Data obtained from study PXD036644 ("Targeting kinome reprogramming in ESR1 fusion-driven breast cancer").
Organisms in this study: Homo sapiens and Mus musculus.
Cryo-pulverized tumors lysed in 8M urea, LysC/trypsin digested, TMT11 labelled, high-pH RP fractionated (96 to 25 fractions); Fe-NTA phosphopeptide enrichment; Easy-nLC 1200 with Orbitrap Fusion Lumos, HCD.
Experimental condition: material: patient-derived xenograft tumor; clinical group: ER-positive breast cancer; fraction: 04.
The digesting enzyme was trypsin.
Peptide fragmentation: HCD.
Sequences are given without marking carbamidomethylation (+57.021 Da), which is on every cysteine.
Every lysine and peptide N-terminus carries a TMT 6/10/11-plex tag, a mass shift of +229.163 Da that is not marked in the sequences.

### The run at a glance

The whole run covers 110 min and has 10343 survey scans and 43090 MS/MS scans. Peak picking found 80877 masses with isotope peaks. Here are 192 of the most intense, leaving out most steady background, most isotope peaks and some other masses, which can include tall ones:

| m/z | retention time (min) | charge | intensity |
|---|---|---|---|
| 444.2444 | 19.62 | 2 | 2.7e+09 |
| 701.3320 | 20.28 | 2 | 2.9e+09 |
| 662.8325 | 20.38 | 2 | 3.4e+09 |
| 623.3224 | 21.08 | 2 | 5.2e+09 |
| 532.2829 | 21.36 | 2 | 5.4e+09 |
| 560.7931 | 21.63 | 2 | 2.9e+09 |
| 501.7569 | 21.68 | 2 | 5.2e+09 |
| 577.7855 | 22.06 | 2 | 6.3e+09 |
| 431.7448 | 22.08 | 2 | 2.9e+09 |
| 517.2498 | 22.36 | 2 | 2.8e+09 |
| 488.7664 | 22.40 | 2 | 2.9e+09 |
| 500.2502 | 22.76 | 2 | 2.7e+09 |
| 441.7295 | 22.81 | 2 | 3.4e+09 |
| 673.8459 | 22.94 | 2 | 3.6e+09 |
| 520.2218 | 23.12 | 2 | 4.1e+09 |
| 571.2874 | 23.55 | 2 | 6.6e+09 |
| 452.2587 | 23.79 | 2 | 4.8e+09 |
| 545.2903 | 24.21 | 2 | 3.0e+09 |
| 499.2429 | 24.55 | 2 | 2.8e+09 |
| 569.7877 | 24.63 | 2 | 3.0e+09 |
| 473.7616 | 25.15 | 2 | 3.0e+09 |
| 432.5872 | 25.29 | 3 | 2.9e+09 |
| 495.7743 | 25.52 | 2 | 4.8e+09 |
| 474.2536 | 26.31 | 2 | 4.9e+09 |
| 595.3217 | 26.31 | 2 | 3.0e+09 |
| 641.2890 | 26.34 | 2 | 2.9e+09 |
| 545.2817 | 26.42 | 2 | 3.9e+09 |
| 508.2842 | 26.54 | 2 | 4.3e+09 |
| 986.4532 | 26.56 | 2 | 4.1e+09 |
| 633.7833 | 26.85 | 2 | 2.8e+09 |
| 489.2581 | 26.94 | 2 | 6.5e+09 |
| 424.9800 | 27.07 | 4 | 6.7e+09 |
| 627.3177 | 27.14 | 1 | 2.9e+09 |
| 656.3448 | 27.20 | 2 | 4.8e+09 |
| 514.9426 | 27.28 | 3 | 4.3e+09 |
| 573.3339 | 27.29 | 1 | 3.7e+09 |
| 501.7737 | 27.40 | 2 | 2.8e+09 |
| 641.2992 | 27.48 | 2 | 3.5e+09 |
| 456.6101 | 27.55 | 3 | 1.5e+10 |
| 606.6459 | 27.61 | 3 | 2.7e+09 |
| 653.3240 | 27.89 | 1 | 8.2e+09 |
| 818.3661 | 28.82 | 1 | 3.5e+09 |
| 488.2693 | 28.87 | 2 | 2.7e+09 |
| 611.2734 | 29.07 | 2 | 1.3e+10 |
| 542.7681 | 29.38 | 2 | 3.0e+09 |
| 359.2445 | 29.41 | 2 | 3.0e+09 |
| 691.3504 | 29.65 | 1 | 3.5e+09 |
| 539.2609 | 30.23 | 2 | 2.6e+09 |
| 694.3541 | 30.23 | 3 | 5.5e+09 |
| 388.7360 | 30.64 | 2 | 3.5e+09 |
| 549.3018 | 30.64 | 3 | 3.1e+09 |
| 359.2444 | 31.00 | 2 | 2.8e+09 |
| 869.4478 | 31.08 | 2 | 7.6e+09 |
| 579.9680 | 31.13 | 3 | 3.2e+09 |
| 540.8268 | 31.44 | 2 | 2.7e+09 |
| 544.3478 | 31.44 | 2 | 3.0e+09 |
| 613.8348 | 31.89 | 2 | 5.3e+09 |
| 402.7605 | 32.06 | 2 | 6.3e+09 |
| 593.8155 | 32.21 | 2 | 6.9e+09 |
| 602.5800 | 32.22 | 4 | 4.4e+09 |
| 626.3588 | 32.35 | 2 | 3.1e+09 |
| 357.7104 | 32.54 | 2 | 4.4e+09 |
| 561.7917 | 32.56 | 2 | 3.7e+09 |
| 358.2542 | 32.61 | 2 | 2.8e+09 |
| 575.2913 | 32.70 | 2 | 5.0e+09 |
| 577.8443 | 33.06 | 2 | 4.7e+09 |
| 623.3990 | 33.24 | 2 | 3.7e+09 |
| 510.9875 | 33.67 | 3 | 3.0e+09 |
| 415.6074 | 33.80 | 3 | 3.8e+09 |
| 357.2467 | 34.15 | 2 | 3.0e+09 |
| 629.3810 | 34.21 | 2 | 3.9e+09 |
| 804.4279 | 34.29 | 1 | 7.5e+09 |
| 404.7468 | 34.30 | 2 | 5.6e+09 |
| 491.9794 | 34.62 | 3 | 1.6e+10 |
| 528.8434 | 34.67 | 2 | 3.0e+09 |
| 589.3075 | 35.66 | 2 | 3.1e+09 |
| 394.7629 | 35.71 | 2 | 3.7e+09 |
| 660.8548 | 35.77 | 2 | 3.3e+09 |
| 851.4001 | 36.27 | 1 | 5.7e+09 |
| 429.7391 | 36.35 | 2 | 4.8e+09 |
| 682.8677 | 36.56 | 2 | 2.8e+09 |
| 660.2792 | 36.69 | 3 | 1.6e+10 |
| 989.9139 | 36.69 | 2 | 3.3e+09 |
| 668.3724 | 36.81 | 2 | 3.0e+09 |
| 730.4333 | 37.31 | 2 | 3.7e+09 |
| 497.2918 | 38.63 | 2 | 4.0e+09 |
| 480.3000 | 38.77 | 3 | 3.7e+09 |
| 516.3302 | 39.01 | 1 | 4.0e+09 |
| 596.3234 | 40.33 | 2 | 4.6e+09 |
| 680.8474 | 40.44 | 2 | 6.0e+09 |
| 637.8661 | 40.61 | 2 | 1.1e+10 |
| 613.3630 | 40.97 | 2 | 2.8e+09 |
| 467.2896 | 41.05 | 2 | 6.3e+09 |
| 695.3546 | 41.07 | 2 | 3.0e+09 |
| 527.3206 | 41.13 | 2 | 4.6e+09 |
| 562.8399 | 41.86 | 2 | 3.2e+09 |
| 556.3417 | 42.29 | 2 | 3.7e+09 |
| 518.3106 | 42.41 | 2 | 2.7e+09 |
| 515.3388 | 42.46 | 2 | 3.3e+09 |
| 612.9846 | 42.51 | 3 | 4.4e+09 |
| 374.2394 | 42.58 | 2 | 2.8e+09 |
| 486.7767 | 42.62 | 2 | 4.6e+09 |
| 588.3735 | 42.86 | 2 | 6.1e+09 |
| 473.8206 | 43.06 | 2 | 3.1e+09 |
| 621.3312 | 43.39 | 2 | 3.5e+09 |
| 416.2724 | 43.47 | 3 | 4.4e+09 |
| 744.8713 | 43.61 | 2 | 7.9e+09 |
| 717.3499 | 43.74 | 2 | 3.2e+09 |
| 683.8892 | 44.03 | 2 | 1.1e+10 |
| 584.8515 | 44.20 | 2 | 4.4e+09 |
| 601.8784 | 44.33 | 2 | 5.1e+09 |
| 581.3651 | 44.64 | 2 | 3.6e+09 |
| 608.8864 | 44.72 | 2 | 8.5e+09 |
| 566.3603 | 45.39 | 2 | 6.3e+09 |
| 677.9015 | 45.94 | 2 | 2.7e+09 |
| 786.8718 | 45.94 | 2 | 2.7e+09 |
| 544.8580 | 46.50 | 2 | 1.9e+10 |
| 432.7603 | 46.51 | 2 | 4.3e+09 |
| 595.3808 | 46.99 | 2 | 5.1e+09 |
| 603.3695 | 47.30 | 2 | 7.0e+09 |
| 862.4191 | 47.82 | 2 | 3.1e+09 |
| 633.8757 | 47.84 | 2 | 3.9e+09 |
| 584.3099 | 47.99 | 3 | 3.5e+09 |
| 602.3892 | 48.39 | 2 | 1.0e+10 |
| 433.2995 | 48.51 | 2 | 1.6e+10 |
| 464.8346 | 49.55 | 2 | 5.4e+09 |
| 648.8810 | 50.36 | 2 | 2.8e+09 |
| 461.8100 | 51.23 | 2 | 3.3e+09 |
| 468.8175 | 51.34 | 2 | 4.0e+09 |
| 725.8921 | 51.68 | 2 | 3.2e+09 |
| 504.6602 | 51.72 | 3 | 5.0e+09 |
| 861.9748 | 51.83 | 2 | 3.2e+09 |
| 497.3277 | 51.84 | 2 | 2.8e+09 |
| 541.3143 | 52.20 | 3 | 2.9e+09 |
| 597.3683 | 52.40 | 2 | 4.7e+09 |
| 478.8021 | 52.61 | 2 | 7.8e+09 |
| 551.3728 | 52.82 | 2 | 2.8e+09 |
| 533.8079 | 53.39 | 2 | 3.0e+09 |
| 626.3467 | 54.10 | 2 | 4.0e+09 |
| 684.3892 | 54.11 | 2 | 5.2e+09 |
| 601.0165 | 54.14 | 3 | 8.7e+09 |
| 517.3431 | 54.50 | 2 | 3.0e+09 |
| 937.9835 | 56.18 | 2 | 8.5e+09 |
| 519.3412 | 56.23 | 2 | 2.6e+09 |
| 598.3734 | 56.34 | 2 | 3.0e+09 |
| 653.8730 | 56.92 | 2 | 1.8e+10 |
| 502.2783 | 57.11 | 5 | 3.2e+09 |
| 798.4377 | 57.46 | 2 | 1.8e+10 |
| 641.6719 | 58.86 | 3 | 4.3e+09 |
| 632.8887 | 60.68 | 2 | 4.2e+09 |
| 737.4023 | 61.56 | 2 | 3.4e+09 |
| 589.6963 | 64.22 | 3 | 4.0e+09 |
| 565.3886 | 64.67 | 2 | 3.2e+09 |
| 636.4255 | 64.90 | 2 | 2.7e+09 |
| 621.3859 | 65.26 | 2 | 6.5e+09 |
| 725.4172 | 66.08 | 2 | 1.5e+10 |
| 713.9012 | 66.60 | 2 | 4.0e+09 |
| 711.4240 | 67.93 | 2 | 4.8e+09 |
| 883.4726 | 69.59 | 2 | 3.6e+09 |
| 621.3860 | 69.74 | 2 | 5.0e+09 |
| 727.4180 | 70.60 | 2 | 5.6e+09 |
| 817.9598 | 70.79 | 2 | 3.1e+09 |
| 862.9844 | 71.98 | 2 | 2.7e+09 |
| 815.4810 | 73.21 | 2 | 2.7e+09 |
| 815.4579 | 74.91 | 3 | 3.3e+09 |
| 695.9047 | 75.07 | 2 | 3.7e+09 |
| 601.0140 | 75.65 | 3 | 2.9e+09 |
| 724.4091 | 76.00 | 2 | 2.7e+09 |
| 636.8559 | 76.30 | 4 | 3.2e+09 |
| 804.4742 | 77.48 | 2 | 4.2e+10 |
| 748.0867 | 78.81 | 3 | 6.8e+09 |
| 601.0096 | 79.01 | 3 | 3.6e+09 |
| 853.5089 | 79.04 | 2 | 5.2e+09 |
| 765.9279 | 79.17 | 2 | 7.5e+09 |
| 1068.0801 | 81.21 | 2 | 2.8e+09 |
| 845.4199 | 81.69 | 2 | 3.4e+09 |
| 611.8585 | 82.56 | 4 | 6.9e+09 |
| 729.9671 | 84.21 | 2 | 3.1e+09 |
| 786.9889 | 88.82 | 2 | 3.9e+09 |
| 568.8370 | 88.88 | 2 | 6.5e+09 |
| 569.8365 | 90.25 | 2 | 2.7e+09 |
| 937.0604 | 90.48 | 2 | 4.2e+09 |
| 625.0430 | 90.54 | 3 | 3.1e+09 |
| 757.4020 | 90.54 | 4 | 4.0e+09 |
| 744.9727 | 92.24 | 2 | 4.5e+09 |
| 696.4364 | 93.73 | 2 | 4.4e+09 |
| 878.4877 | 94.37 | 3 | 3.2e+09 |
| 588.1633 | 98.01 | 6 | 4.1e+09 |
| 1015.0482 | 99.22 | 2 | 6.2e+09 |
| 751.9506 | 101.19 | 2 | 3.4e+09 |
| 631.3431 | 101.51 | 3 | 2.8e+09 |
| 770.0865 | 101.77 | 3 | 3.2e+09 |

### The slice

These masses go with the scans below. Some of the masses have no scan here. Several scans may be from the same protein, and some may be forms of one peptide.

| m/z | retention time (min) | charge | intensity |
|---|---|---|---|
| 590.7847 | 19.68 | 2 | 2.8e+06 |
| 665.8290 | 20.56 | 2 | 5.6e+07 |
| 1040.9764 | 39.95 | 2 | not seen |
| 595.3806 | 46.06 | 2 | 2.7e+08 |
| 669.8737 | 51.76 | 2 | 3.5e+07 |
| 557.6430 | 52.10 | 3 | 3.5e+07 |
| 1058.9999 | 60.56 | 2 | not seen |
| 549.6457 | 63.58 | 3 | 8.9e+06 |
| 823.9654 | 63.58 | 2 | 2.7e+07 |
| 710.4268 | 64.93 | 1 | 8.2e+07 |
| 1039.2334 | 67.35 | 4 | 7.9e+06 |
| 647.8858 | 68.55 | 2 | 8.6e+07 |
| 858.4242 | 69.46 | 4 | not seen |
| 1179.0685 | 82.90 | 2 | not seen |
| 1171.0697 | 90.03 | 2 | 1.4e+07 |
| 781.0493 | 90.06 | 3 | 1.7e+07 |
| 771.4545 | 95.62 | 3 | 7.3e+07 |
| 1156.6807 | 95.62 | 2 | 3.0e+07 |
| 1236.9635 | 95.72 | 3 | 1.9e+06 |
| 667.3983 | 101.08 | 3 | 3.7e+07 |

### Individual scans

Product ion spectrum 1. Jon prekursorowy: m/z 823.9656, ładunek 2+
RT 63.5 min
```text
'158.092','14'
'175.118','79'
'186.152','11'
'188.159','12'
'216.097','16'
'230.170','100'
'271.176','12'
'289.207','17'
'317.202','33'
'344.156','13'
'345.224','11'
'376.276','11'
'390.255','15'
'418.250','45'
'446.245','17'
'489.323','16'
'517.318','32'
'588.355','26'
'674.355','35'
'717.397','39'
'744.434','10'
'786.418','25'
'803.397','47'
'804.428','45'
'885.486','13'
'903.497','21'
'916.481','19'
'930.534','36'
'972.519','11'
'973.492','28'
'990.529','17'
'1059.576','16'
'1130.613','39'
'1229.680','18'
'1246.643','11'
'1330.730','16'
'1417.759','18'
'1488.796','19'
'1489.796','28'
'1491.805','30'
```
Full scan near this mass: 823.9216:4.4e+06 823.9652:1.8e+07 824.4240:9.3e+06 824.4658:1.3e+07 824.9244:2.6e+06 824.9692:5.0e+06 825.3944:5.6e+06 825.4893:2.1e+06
Proposed peptides:
1. STVAESVSQQILR 0.99
Ions assigned: 158.092 (y1-NH3+), 175.118 (y1+), 216.097 (int(SQ)), 230.170 (tag ion), 271.176 (y2-NH3+), 289.207 (a1+), 317.202 (b1+), 344.156 (int(SQQ)), 390.255 (a2+), 418.250 (b2+), 489.323 (a3+), 517.318 (b3+), 588.355 (b4+), 717.397 (b5+), 744.434 (y6+), 786.418 (b6-H2O+), 804.428 (b6+), 885.486 (b7-H2O+), 903.497 (b7+), 930.534 (y8+), 972.519 (b8-H2O+), 990.529 (b8+), 1059.576 (y9+), 1130.613 (y10+), 1229.680 (y11+), 1246.643 (b10+), 1330.730 (y12+)

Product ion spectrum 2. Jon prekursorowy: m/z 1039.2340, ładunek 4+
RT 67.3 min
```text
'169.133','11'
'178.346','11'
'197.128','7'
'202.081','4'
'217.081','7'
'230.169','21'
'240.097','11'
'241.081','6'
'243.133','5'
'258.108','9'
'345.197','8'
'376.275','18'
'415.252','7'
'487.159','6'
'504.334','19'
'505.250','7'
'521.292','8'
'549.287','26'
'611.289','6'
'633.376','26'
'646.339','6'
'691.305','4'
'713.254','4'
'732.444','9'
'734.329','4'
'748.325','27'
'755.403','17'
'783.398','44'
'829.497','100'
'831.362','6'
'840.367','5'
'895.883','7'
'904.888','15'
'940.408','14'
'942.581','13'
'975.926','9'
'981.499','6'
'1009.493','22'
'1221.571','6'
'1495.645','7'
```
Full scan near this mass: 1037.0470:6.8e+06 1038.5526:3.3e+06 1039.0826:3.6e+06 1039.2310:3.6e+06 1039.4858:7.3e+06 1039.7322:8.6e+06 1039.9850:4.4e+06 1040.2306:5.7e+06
Proposed peptides: no peptide assigned

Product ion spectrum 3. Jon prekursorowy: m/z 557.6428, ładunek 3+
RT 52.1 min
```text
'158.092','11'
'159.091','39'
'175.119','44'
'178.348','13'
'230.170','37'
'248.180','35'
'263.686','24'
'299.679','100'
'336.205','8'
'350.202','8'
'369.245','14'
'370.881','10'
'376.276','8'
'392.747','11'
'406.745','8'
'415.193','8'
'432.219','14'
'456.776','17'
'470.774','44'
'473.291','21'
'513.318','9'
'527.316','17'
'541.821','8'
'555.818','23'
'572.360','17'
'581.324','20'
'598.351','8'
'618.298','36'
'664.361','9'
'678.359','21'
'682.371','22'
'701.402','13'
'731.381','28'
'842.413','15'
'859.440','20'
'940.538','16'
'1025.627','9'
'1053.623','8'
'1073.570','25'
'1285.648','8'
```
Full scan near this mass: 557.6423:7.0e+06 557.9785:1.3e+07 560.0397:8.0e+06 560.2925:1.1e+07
Proposed peptides:
1. RPDTLQLWQER 0.99
Ions assigned: 158.092 (y1-NH3+), 159.091 (W immonium), 175.119 (y1+), 230.170 (tag ion), 299.679 (b3++), 350.202 (b4++), 406.745 (b5++), 415.193 (y3-NH3+), 432.219 (y3+), 470.774 (b6++), 527.316 (b7++), 581.324 (b3-NH3+), 598.351 (b3+), 618.298 (y4+), 682.371 (b4-NH3+), 731.381 (y5+), 842.413 (y6-NH3+), 859.440 (y6+), 940.538 (b6+), 1025.627 (a7+), 1053.623 (b7+), 1073.570 (y8+), 1285.648 (y10+)

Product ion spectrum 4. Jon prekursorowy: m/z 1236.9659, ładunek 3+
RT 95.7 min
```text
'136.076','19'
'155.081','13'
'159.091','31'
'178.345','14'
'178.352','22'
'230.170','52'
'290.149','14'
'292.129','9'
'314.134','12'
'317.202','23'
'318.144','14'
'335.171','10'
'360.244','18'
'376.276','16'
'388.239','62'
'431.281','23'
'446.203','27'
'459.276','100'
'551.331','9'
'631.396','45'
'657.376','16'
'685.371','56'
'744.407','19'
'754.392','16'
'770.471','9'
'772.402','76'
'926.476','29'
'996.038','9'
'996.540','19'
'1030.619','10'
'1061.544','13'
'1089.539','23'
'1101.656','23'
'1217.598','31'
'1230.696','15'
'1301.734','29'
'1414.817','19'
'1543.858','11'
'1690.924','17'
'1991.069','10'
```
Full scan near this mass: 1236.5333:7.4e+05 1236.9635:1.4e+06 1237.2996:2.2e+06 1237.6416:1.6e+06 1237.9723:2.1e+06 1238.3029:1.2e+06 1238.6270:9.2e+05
Proposed peptides:
1. SAAPESPGYQWLSDGSGVFEIAEASGVRPGTK 0.99
Ions assigned: 136.076 (Y immonium), 155.081 (int(PG)), 159.091 (W immonium), 230.170 (tag ion), 292.129 (int(YQ)), 314.134 (int(PES)), 317.202 (b1+), 318.144 (int(PGY)), 360.244 (a2+), 376.276 (y1+), 388.239 (b2+), 431.281 (a3+), 446.203 (int(PGYQ)), 459.276 (b3+), 551.331 (y9++), 631.396 (y4+), 657.376 (a5+), 685.371 (b5+), 744.407 (a6+), 754.392 (b6-H2O+), 770.471 (y5-NH3+), 772.402 (b6+), 926.476 (b8+), 996.038 (y18++), 996.540 (y18++ iso1), 1030.619 (y8+), 1061.544 (a9+), 1089.539 (b9+), 1101.656 (y9+), 1217.598 (b10+), 1230.696 (y10+), 1301.734 (y11+), 1414.817 (y12+), 1543.858 (y13+), 1690.924 (y14+), 1991.069 (y18+)

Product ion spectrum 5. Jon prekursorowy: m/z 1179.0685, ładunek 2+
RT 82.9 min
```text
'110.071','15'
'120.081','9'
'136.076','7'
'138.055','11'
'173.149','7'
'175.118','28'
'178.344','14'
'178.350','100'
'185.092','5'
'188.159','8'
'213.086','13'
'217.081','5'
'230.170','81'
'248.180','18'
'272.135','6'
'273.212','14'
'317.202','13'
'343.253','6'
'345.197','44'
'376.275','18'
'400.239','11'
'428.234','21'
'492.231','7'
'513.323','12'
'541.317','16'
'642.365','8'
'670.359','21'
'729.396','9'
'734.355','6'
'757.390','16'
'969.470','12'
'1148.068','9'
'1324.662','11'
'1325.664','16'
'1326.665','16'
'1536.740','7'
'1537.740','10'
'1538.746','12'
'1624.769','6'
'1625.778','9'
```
Proposed peptides:
1. DM(ox)LESPDFSTVLNTCLNR 0.90
Ions assigned: 120.081 (F immonium), 175.118 (y1+), 230.170 (tag ion), 272.135 (y2-NH3+), 317.202 (a1+), 345.197 (b1+), 428.234 (b2-CH4SO+), 492.231 (b2+), 541.317 (b3-CH4SO+), 670.359 (b4-CH4SO+), 734.355 (b4+), 757.390 (b5-CH4SO+), 969.470 (b7-CH4SO+), 1324.662 (y11+), 1325.664 (y11+ iso1), 1326.665 (y11+ iso2), 1536.740 (y13+), 1537.740 (y13+ iso1), 1538.746 (y13+ iso2)

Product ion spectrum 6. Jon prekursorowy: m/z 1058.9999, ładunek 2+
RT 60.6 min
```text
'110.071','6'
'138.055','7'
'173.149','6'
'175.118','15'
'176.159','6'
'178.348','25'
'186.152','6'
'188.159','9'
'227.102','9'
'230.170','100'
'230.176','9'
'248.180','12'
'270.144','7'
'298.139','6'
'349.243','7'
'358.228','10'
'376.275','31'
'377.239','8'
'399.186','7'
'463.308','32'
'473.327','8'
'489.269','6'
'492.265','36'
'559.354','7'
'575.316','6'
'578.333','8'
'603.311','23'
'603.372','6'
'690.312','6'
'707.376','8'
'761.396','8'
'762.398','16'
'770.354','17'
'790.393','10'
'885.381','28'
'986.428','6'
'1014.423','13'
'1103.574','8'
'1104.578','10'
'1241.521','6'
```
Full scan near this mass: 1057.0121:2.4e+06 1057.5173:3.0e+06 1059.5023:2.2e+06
Proposed peptides:
1. FDYDDEPEAVEDSK 0.99
Ions assigned: 230.170 (tag ion), 298.139 (int(PEA)), 349.243 (a1+), 376.275 (y1+), 377.239 (b1+), 463.308 (y2+), 492.265 (b2+), 578.333 (y3+), 707.376 (y4+), 770.354 (b4+), 885.381 (b5+), 986.428 (a6+), 1014.423 (b6+), 1103.574 (y8+), 1104.578 (y8+ iso1)

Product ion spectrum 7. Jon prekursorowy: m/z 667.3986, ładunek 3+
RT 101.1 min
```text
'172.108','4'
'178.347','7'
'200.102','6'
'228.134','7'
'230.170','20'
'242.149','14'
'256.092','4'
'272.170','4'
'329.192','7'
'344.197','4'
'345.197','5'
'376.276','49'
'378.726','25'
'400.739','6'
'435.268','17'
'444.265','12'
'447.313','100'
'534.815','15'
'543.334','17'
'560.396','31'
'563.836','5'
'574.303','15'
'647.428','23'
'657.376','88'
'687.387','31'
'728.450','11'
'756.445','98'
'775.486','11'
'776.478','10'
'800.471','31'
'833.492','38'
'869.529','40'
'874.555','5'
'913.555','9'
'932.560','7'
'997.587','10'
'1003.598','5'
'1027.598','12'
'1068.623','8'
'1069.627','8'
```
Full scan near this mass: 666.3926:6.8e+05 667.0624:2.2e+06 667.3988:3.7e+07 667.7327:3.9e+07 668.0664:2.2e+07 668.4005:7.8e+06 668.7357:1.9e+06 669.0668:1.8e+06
Proposed peptides:
1. DVVNVLQAVGESLAK 0.99
Ions assigned: 172.108 (int(QA-CO)), 200.102 (int(QA)), 228.134 (int(AVG)), 230.170 (tag ion), 242.149 (int(LQ)), 345.197 (b1+), 376.276 (y1+), 444.265 (b2+), 447.313 (y2+), 543.334 (b3+), 560.396 (y3+), 647.428 (y4+), 657.376 (b4+), 728.450 (a5+), 756.445 (b5+), 776.478 (y5+), 833.492 (y6+), 869.529 (b6+), 932.560 (y7+), 997.587 (b7+), 1003.598 (y8+), 1068.623 (b8+), 1069.627 (b8+ iso1)

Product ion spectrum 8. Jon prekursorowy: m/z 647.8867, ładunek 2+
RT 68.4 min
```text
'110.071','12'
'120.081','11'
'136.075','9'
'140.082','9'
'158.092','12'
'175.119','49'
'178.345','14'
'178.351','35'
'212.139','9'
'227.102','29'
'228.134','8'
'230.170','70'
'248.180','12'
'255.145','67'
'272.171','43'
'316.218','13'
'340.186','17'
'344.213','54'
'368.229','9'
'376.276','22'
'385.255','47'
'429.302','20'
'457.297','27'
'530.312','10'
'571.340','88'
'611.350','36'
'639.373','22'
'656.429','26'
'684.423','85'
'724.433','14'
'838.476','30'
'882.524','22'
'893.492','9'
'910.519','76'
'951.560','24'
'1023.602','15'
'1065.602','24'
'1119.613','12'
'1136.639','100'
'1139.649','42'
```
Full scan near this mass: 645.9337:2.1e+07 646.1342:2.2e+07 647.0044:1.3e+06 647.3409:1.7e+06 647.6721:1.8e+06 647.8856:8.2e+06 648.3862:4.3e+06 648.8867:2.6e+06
Proposed peptides:
1. NINLPEIPR 0.99
Ions assigned: 158.092 (y1-NH3+), 175.119 (y1+), 227.102 (int(PE)), 228.134 (int(IN)), 230.170 (tag ion), 255.145 (y2-NH3+), 272.171 (y2+), 316.218 (a1+), 340.186 (int(LPE)), 344.213 (b1+), 368.229 (y3-NH3+), 385.255 (y3+), 429.302 (a2+), 457.297 (b2+), 571.340 (b3+), 611.350 (y5+), 639.373 (parent-NH3++), 656.429 (a4+), 684.423 (b4+), 724.433 (y6+), 838.476 (y7+), 882.524 (a6+), 893.492 (b6-NH3+), 910.519 (b6+), 951.560 (y8+), 1023.602 (b7+)

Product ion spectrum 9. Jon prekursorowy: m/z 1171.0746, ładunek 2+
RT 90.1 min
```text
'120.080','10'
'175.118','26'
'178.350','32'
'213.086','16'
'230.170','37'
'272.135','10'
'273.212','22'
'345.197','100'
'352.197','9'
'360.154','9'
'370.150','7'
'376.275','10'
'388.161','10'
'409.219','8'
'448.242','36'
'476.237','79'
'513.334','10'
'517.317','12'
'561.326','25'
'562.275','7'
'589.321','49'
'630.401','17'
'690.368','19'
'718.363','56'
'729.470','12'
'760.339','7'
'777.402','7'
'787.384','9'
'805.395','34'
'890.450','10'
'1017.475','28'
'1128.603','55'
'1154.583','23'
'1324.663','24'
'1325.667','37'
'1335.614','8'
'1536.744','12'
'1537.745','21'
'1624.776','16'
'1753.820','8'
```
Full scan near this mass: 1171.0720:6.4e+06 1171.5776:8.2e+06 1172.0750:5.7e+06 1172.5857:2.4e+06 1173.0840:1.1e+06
Compared with scan 5, the neutral mass is about 15.99 Da lighter. Recurring here: that scan's b1+, y1+, y11+ and y13+. Moved by the same mass: that scan's b2+ to 476.237, b4+ to 718.363.
Proposed peptides:
1. DMLESPDFSTVLNTCLNR 0.99
Ions assigned: 120.080 (F immonium), 175.118 (y1+), 213.086 (int(PD)), 230.170 (tag ion), 272.135 (y2-NH3+), 345.197 (b1+), 360.154 (int(PDF)), 388.161 (int(CLN)), 448.242 (a2+), 476.237 (b2+), 561.326 (a3+), 562.275 (y4+), 589.321 (b3+), 690.368 (a4+), 718.363 (b4+), 760.339 (y6-NH3+), 777.402 (a5+), 787.384 (b5-H2O+), 805.395 (b5+), 890.450 (y7+), 1017.475 (b7+), 1324.663 (y11+), 1325.667 (y11+ iso1), 1536.744 (y13+), 1537.745 (y13+ iso1)

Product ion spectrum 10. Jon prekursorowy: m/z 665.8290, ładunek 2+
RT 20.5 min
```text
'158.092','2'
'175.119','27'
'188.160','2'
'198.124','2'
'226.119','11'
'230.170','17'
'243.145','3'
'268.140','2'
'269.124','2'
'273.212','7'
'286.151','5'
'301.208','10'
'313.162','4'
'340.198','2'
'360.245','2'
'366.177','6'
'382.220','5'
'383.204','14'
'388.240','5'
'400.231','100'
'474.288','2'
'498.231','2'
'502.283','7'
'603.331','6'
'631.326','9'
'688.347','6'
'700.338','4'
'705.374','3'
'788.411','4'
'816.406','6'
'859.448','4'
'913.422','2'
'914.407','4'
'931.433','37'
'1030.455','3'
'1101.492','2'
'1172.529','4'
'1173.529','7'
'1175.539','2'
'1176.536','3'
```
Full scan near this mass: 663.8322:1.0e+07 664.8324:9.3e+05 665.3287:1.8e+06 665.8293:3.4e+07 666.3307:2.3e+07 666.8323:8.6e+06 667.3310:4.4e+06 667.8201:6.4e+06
Proposed peptides:
1. ASNEGQDPQR 0.99
Ions assigned: 158.092 (y1-NH3+), 175.119 (y1+), 198.124 (int(PQ-CO)), 226.119 (int(PQ)), 230.170 (tag ion), 273.212 (a1+), 286.151 (y2-NH3+), 301.208 (b1+), 360.245 (a2+), 382.220 (y3-H2O+), 383.204 (y3-NH3+), 388.240 (b2+), 400.231 (y3+), 474.288 (a3+), 498.231 (y4-NH3+), 502.283 (b3+), 603.331 (a4+), 631.326 (b4+), 688.347 (b5+), 700.338 (y6+), 788.411 (a6+), 816.406 (b6+), 913.422 (b7-H2O+), 914.407 (b7-NH3+), 931.433 (b7+), 1030.455 (y9+)

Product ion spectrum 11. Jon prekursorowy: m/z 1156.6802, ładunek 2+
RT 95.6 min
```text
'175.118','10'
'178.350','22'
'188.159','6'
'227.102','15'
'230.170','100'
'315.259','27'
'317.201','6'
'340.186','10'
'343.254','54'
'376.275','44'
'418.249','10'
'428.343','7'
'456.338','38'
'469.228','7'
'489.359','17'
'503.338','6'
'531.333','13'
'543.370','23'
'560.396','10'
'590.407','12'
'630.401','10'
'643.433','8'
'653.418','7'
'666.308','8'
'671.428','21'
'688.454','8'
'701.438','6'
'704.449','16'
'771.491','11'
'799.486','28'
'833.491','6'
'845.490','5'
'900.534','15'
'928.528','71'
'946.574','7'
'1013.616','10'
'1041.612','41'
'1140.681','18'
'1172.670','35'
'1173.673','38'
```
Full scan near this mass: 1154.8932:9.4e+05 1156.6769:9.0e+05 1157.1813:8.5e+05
Proposed peptides:
1. LLSQQELVPELENTIK 0.99
Ions assigned: 227.102 (int(PE)), 230.170 (tag ion), 315.259 (a1+), 340.186 (int(PEL)), 343.254 (b1+), 376.275 (y1+), 428.343 (a2+), 456.338 (b2+), 469.228 (int(PELE)), 489.359 (y2+), 543.370 (b3+), 590.407 (y3+), 643.433 (a4+), 653.418 (b4-H2O+), 671.428 (b4+), 704.449 (y4+), 771.491 (a5+), 799.486 (b5+), 833.491 (y5+), 900.534 (a6+), 928.528 (b6+), 946.574 (y6+), 1013.616 (a7+), 1041.612 (b7+), 1140.681 (b8+), 1172.670 (y8+), 1173.673 (y8+ iso1)

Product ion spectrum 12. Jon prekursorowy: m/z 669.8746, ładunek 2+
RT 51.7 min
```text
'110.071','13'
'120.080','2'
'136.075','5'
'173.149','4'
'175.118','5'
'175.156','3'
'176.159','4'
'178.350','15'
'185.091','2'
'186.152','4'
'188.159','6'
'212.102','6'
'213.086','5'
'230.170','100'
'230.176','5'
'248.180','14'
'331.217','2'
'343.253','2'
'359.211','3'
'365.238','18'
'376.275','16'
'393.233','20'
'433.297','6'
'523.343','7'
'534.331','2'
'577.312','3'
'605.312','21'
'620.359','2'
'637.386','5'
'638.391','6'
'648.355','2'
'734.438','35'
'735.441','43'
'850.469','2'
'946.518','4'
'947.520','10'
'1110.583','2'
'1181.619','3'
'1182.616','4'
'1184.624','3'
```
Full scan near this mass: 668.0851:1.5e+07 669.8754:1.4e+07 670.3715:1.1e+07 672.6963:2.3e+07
Proposed peptides:
1. YPDPNFK 0.99
Ions assigned: 120.080 (F immonium), 136.075 (Y immonium), 230.170 (tag ion), 359.211 (y4-NH3++), 365.238 (a1+), 376.275 (y1+), 393.233 (b1+), 523.343 (y2+), 577.312 (a3+), 605.312 (b3+), 620.359 (y3-NH3+), 637.386 (y3+), 734.438 (y4+), 946.518 (y6+)

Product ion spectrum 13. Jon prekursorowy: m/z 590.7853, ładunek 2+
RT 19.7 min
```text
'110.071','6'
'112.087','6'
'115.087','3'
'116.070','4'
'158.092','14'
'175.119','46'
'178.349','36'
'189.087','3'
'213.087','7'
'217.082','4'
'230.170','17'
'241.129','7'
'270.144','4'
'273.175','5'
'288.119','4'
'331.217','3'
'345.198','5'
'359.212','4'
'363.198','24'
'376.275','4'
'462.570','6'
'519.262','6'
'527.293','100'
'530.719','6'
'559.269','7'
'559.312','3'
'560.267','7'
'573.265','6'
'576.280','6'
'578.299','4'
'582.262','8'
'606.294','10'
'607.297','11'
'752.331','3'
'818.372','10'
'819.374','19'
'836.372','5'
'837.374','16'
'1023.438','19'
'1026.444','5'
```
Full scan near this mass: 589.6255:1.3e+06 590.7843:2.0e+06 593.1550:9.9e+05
Proposed peptides:
1. DSSSPDSTR 0.95
Ions assigned: 112.087 (R-NH3 immonium), 158.092 (y1-NH3+), 175.119 (y1+), 230.170 (tag ion), 345.198 (b1+), 363.198 (y3+), 519.262 (b3+), 578.299 (a4+), 606.294 (b4+), 818.372 (b6+), 836.372 (y8+)

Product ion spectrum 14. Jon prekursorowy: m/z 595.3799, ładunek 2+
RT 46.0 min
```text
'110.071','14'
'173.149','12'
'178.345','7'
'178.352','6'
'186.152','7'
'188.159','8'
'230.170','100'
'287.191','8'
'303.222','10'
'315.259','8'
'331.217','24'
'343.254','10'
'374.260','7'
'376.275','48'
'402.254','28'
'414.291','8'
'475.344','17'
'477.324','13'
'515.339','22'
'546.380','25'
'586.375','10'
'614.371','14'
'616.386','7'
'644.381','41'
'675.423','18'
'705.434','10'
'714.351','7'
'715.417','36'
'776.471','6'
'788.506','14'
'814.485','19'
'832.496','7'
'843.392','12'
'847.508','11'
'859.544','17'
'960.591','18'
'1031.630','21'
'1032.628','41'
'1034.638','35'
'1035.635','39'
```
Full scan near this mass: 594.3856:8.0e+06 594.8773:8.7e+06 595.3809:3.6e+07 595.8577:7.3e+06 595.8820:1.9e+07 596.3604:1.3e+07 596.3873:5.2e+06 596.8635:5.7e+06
Proposed peptides:
1. TALEAVK 0.98
Ions assigned: 230.170 (tag ion), 303.222 (a1+), 331.217 (b1+), 374.260 (a2+), 376.275 (y1+), 402.254 (b2+), 475.344 (y2+), 515.339 (b3+), 546.380 (y3+), 586.375 (parent-H2O++), 616.386 (a4+), 644.381 (b4+), 675.423 (y4+), 715.417 (b5+), 788.506 (y5+), 814.485 (b6+), 859.544 (y6+)

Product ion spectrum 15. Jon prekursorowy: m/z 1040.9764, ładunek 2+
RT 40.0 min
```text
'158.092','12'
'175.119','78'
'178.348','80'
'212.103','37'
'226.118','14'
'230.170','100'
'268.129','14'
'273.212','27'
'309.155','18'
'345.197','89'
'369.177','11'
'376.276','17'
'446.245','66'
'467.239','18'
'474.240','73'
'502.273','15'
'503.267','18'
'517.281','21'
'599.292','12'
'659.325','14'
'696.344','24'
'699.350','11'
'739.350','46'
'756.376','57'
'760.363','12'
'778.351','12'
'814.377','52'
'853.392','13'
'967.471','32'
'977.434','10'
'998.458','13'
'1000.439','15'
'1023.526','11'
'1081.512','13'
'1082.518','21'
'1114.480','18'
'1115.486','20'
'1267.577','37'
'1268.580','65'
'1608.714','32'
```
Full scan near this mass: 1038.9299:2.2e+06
Proposed peptides:
1. DEPQDGENPNPPNWSR 0.99
Ions assigned: 158.092 (y1-NH3+), 175.119 (y1+), 212.103 (int(NP)), 226.118 (int(PQ)), 230.170 (tag ion), 309.155 (int(PNP)), 345.197 (b1+), 446.245 (a2+), 474.240 (b2+), 659.325 (y5+), 699.350 (b4+), 739.350 (y6-NH3+), 756.376 (y6+), 814.377 (b5+), 853.392 (b6-H2O+), 967.471 (y8+), 1000.439 (b7+), 1081.512 (y9+), 1114.480 (b8+), 1115.486 (b8+ iso1), 1267.577 (y11+)

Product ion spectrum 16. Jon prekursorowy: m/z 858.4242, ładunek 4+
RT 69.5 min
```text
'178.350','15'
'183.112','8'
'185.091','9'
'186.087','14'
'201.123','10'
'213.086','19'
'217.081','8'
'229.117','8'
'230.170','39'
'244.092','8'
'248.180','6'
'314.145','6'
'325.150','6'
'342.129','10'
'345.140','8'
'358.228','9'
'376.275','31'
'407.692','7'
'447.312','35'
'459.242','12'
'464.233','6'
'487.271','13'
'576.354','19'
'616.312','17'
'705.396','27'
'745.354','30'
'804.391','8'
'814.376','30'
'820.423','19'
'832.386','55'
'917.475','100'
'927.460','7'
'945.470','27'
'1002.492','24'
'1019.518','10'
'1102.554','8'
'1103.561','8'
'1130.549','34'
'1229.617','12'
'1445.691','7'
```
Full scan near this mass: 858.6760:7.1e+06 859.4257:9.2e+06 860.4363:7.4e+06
Proposed peptides:
1. QEEESLGQVTDQVEVNAQNSVPDEEAK 0.99
Ions assigned: 183.112 (int(SL-H2O)), 185.091 (int(PD-CO)), 186.087 (int(GQ)), 201.123 (int(SL)), 213.086 (int(PD)), 217.081 (int(ES)), 229.117 (int(VE)), 230.170 (tag ion), 244.092 (int(DQ)), 314.145 (int(NAQ)), 342.129 (int(PDE)), 345.140 (int(TDQ)), 358.228 (b1+), 376.275 (y1+), 447.312 (y2+), 459.242 (y6++), 487.271 (b2+), 576.354 (y3+), 616.312 (b3+), 705.396 (y4+), 745.354 (b4+), 804.391 (a5+), 814.376 (b5-H2O+), 820.423 (y5+), 832.386 (b5+), 917.475 (y6+), 927.460 (b6-H2O+), 945.470 (b6+), 1002.492 (b7+), 1102.554 (a8+), 1103.561 (a8+ iso1), 1130.549 (b8+), 1229.617 (b9+), 1445.691 (b11+)

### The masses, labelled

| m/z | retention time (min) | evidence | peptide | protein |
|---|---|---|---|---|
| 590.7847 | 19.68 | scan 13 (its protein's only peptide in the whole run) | DSSSPDSTR | Spats2l (rests on one peptide) |
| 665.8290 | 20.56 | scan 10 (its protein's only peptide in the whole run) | ASNEGQDPQR | PPIP5K1 (rests on one peptide) |
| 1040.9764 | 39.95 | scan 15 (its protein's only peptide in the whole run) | DEPQDGENPNPPNWSR | NOA1 (rests on one peptide) |
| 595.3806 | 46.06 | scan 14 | TALEAVK | LRCH4 |
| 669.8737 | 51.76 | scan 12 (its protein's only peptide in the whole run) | YPDPNFK | DDB2 (rests on one peptide) |
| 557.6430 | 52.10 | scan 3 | RPDTLQLWQER | LRCH4 |
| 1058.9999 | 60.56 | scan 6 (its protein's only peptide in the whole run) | FDYDDEPEAVEDSK | Scaf4 (rests on one peptide) |
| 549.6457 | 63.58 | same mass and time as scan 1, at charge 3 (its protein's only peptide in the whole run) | STVAESVSQQILR | RPS19BP1 (rests on one peptide) |
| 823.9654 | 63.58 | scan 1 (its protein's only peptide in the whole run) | STVAESVSQQILR | RPS19BP1 (rests on one peptide) |
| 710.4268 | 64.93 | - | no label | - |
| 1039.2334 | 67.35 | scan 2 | no label | - |
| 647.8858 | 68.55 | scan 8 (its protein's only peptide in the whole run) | NINLPEIPR | AP3S2 (or a close relative) (rests on one peptide) |
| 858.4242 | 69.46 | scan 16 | QEEESLGQVTDQVEVNAQNSVPDEEAK | CALD1 |
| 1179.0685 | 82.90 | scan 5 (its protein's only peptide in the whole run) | DM(ox)LESPDFSTVLNTCLNR | PEX3 (rests on one peptide) |
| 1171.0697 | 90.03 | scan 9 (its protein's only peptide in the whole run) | DMLESPDFSTVLNTCLNR | PEX3 (rests on one peptide) |
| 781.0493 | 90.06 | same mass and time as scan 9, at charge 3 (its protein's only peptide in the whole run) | DMLESPDFSTVLNTCLNR | PEX3 (rests on one peptide) |
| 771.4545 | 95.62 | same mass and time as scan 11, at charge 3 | LLSQQELVPELENTIK | GCC2 |
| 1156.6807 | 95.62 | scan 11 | LLSQQELVPELENTIK | GCC2 |
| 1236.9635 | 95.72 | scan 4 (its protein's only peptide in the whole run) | SAAPESPGYQWLSDGSGVFEIAEASGVRPGTK | Trap1 (rests on one peptide) |
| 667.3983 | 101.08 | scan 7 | DVVNVLQAVGESLAK | GCC2 |

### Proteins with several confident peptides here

- Scans 3 and 14: 2 peptides of Leucine-rich repeat and calponin homology domain-containing protein 4 (LRCH4, O75427, Homo sapiens). These scans cover residues 404-414 and 637-643 of its 683 residues.
- Scans 7 and 11: 2 peptides of GRIP and coiled-coil domain-containing protein 2 (GCC2, Q8IWJ2, Homo sapiens). These scans cover residues 547-562 and 778-792 of its 1684 residues.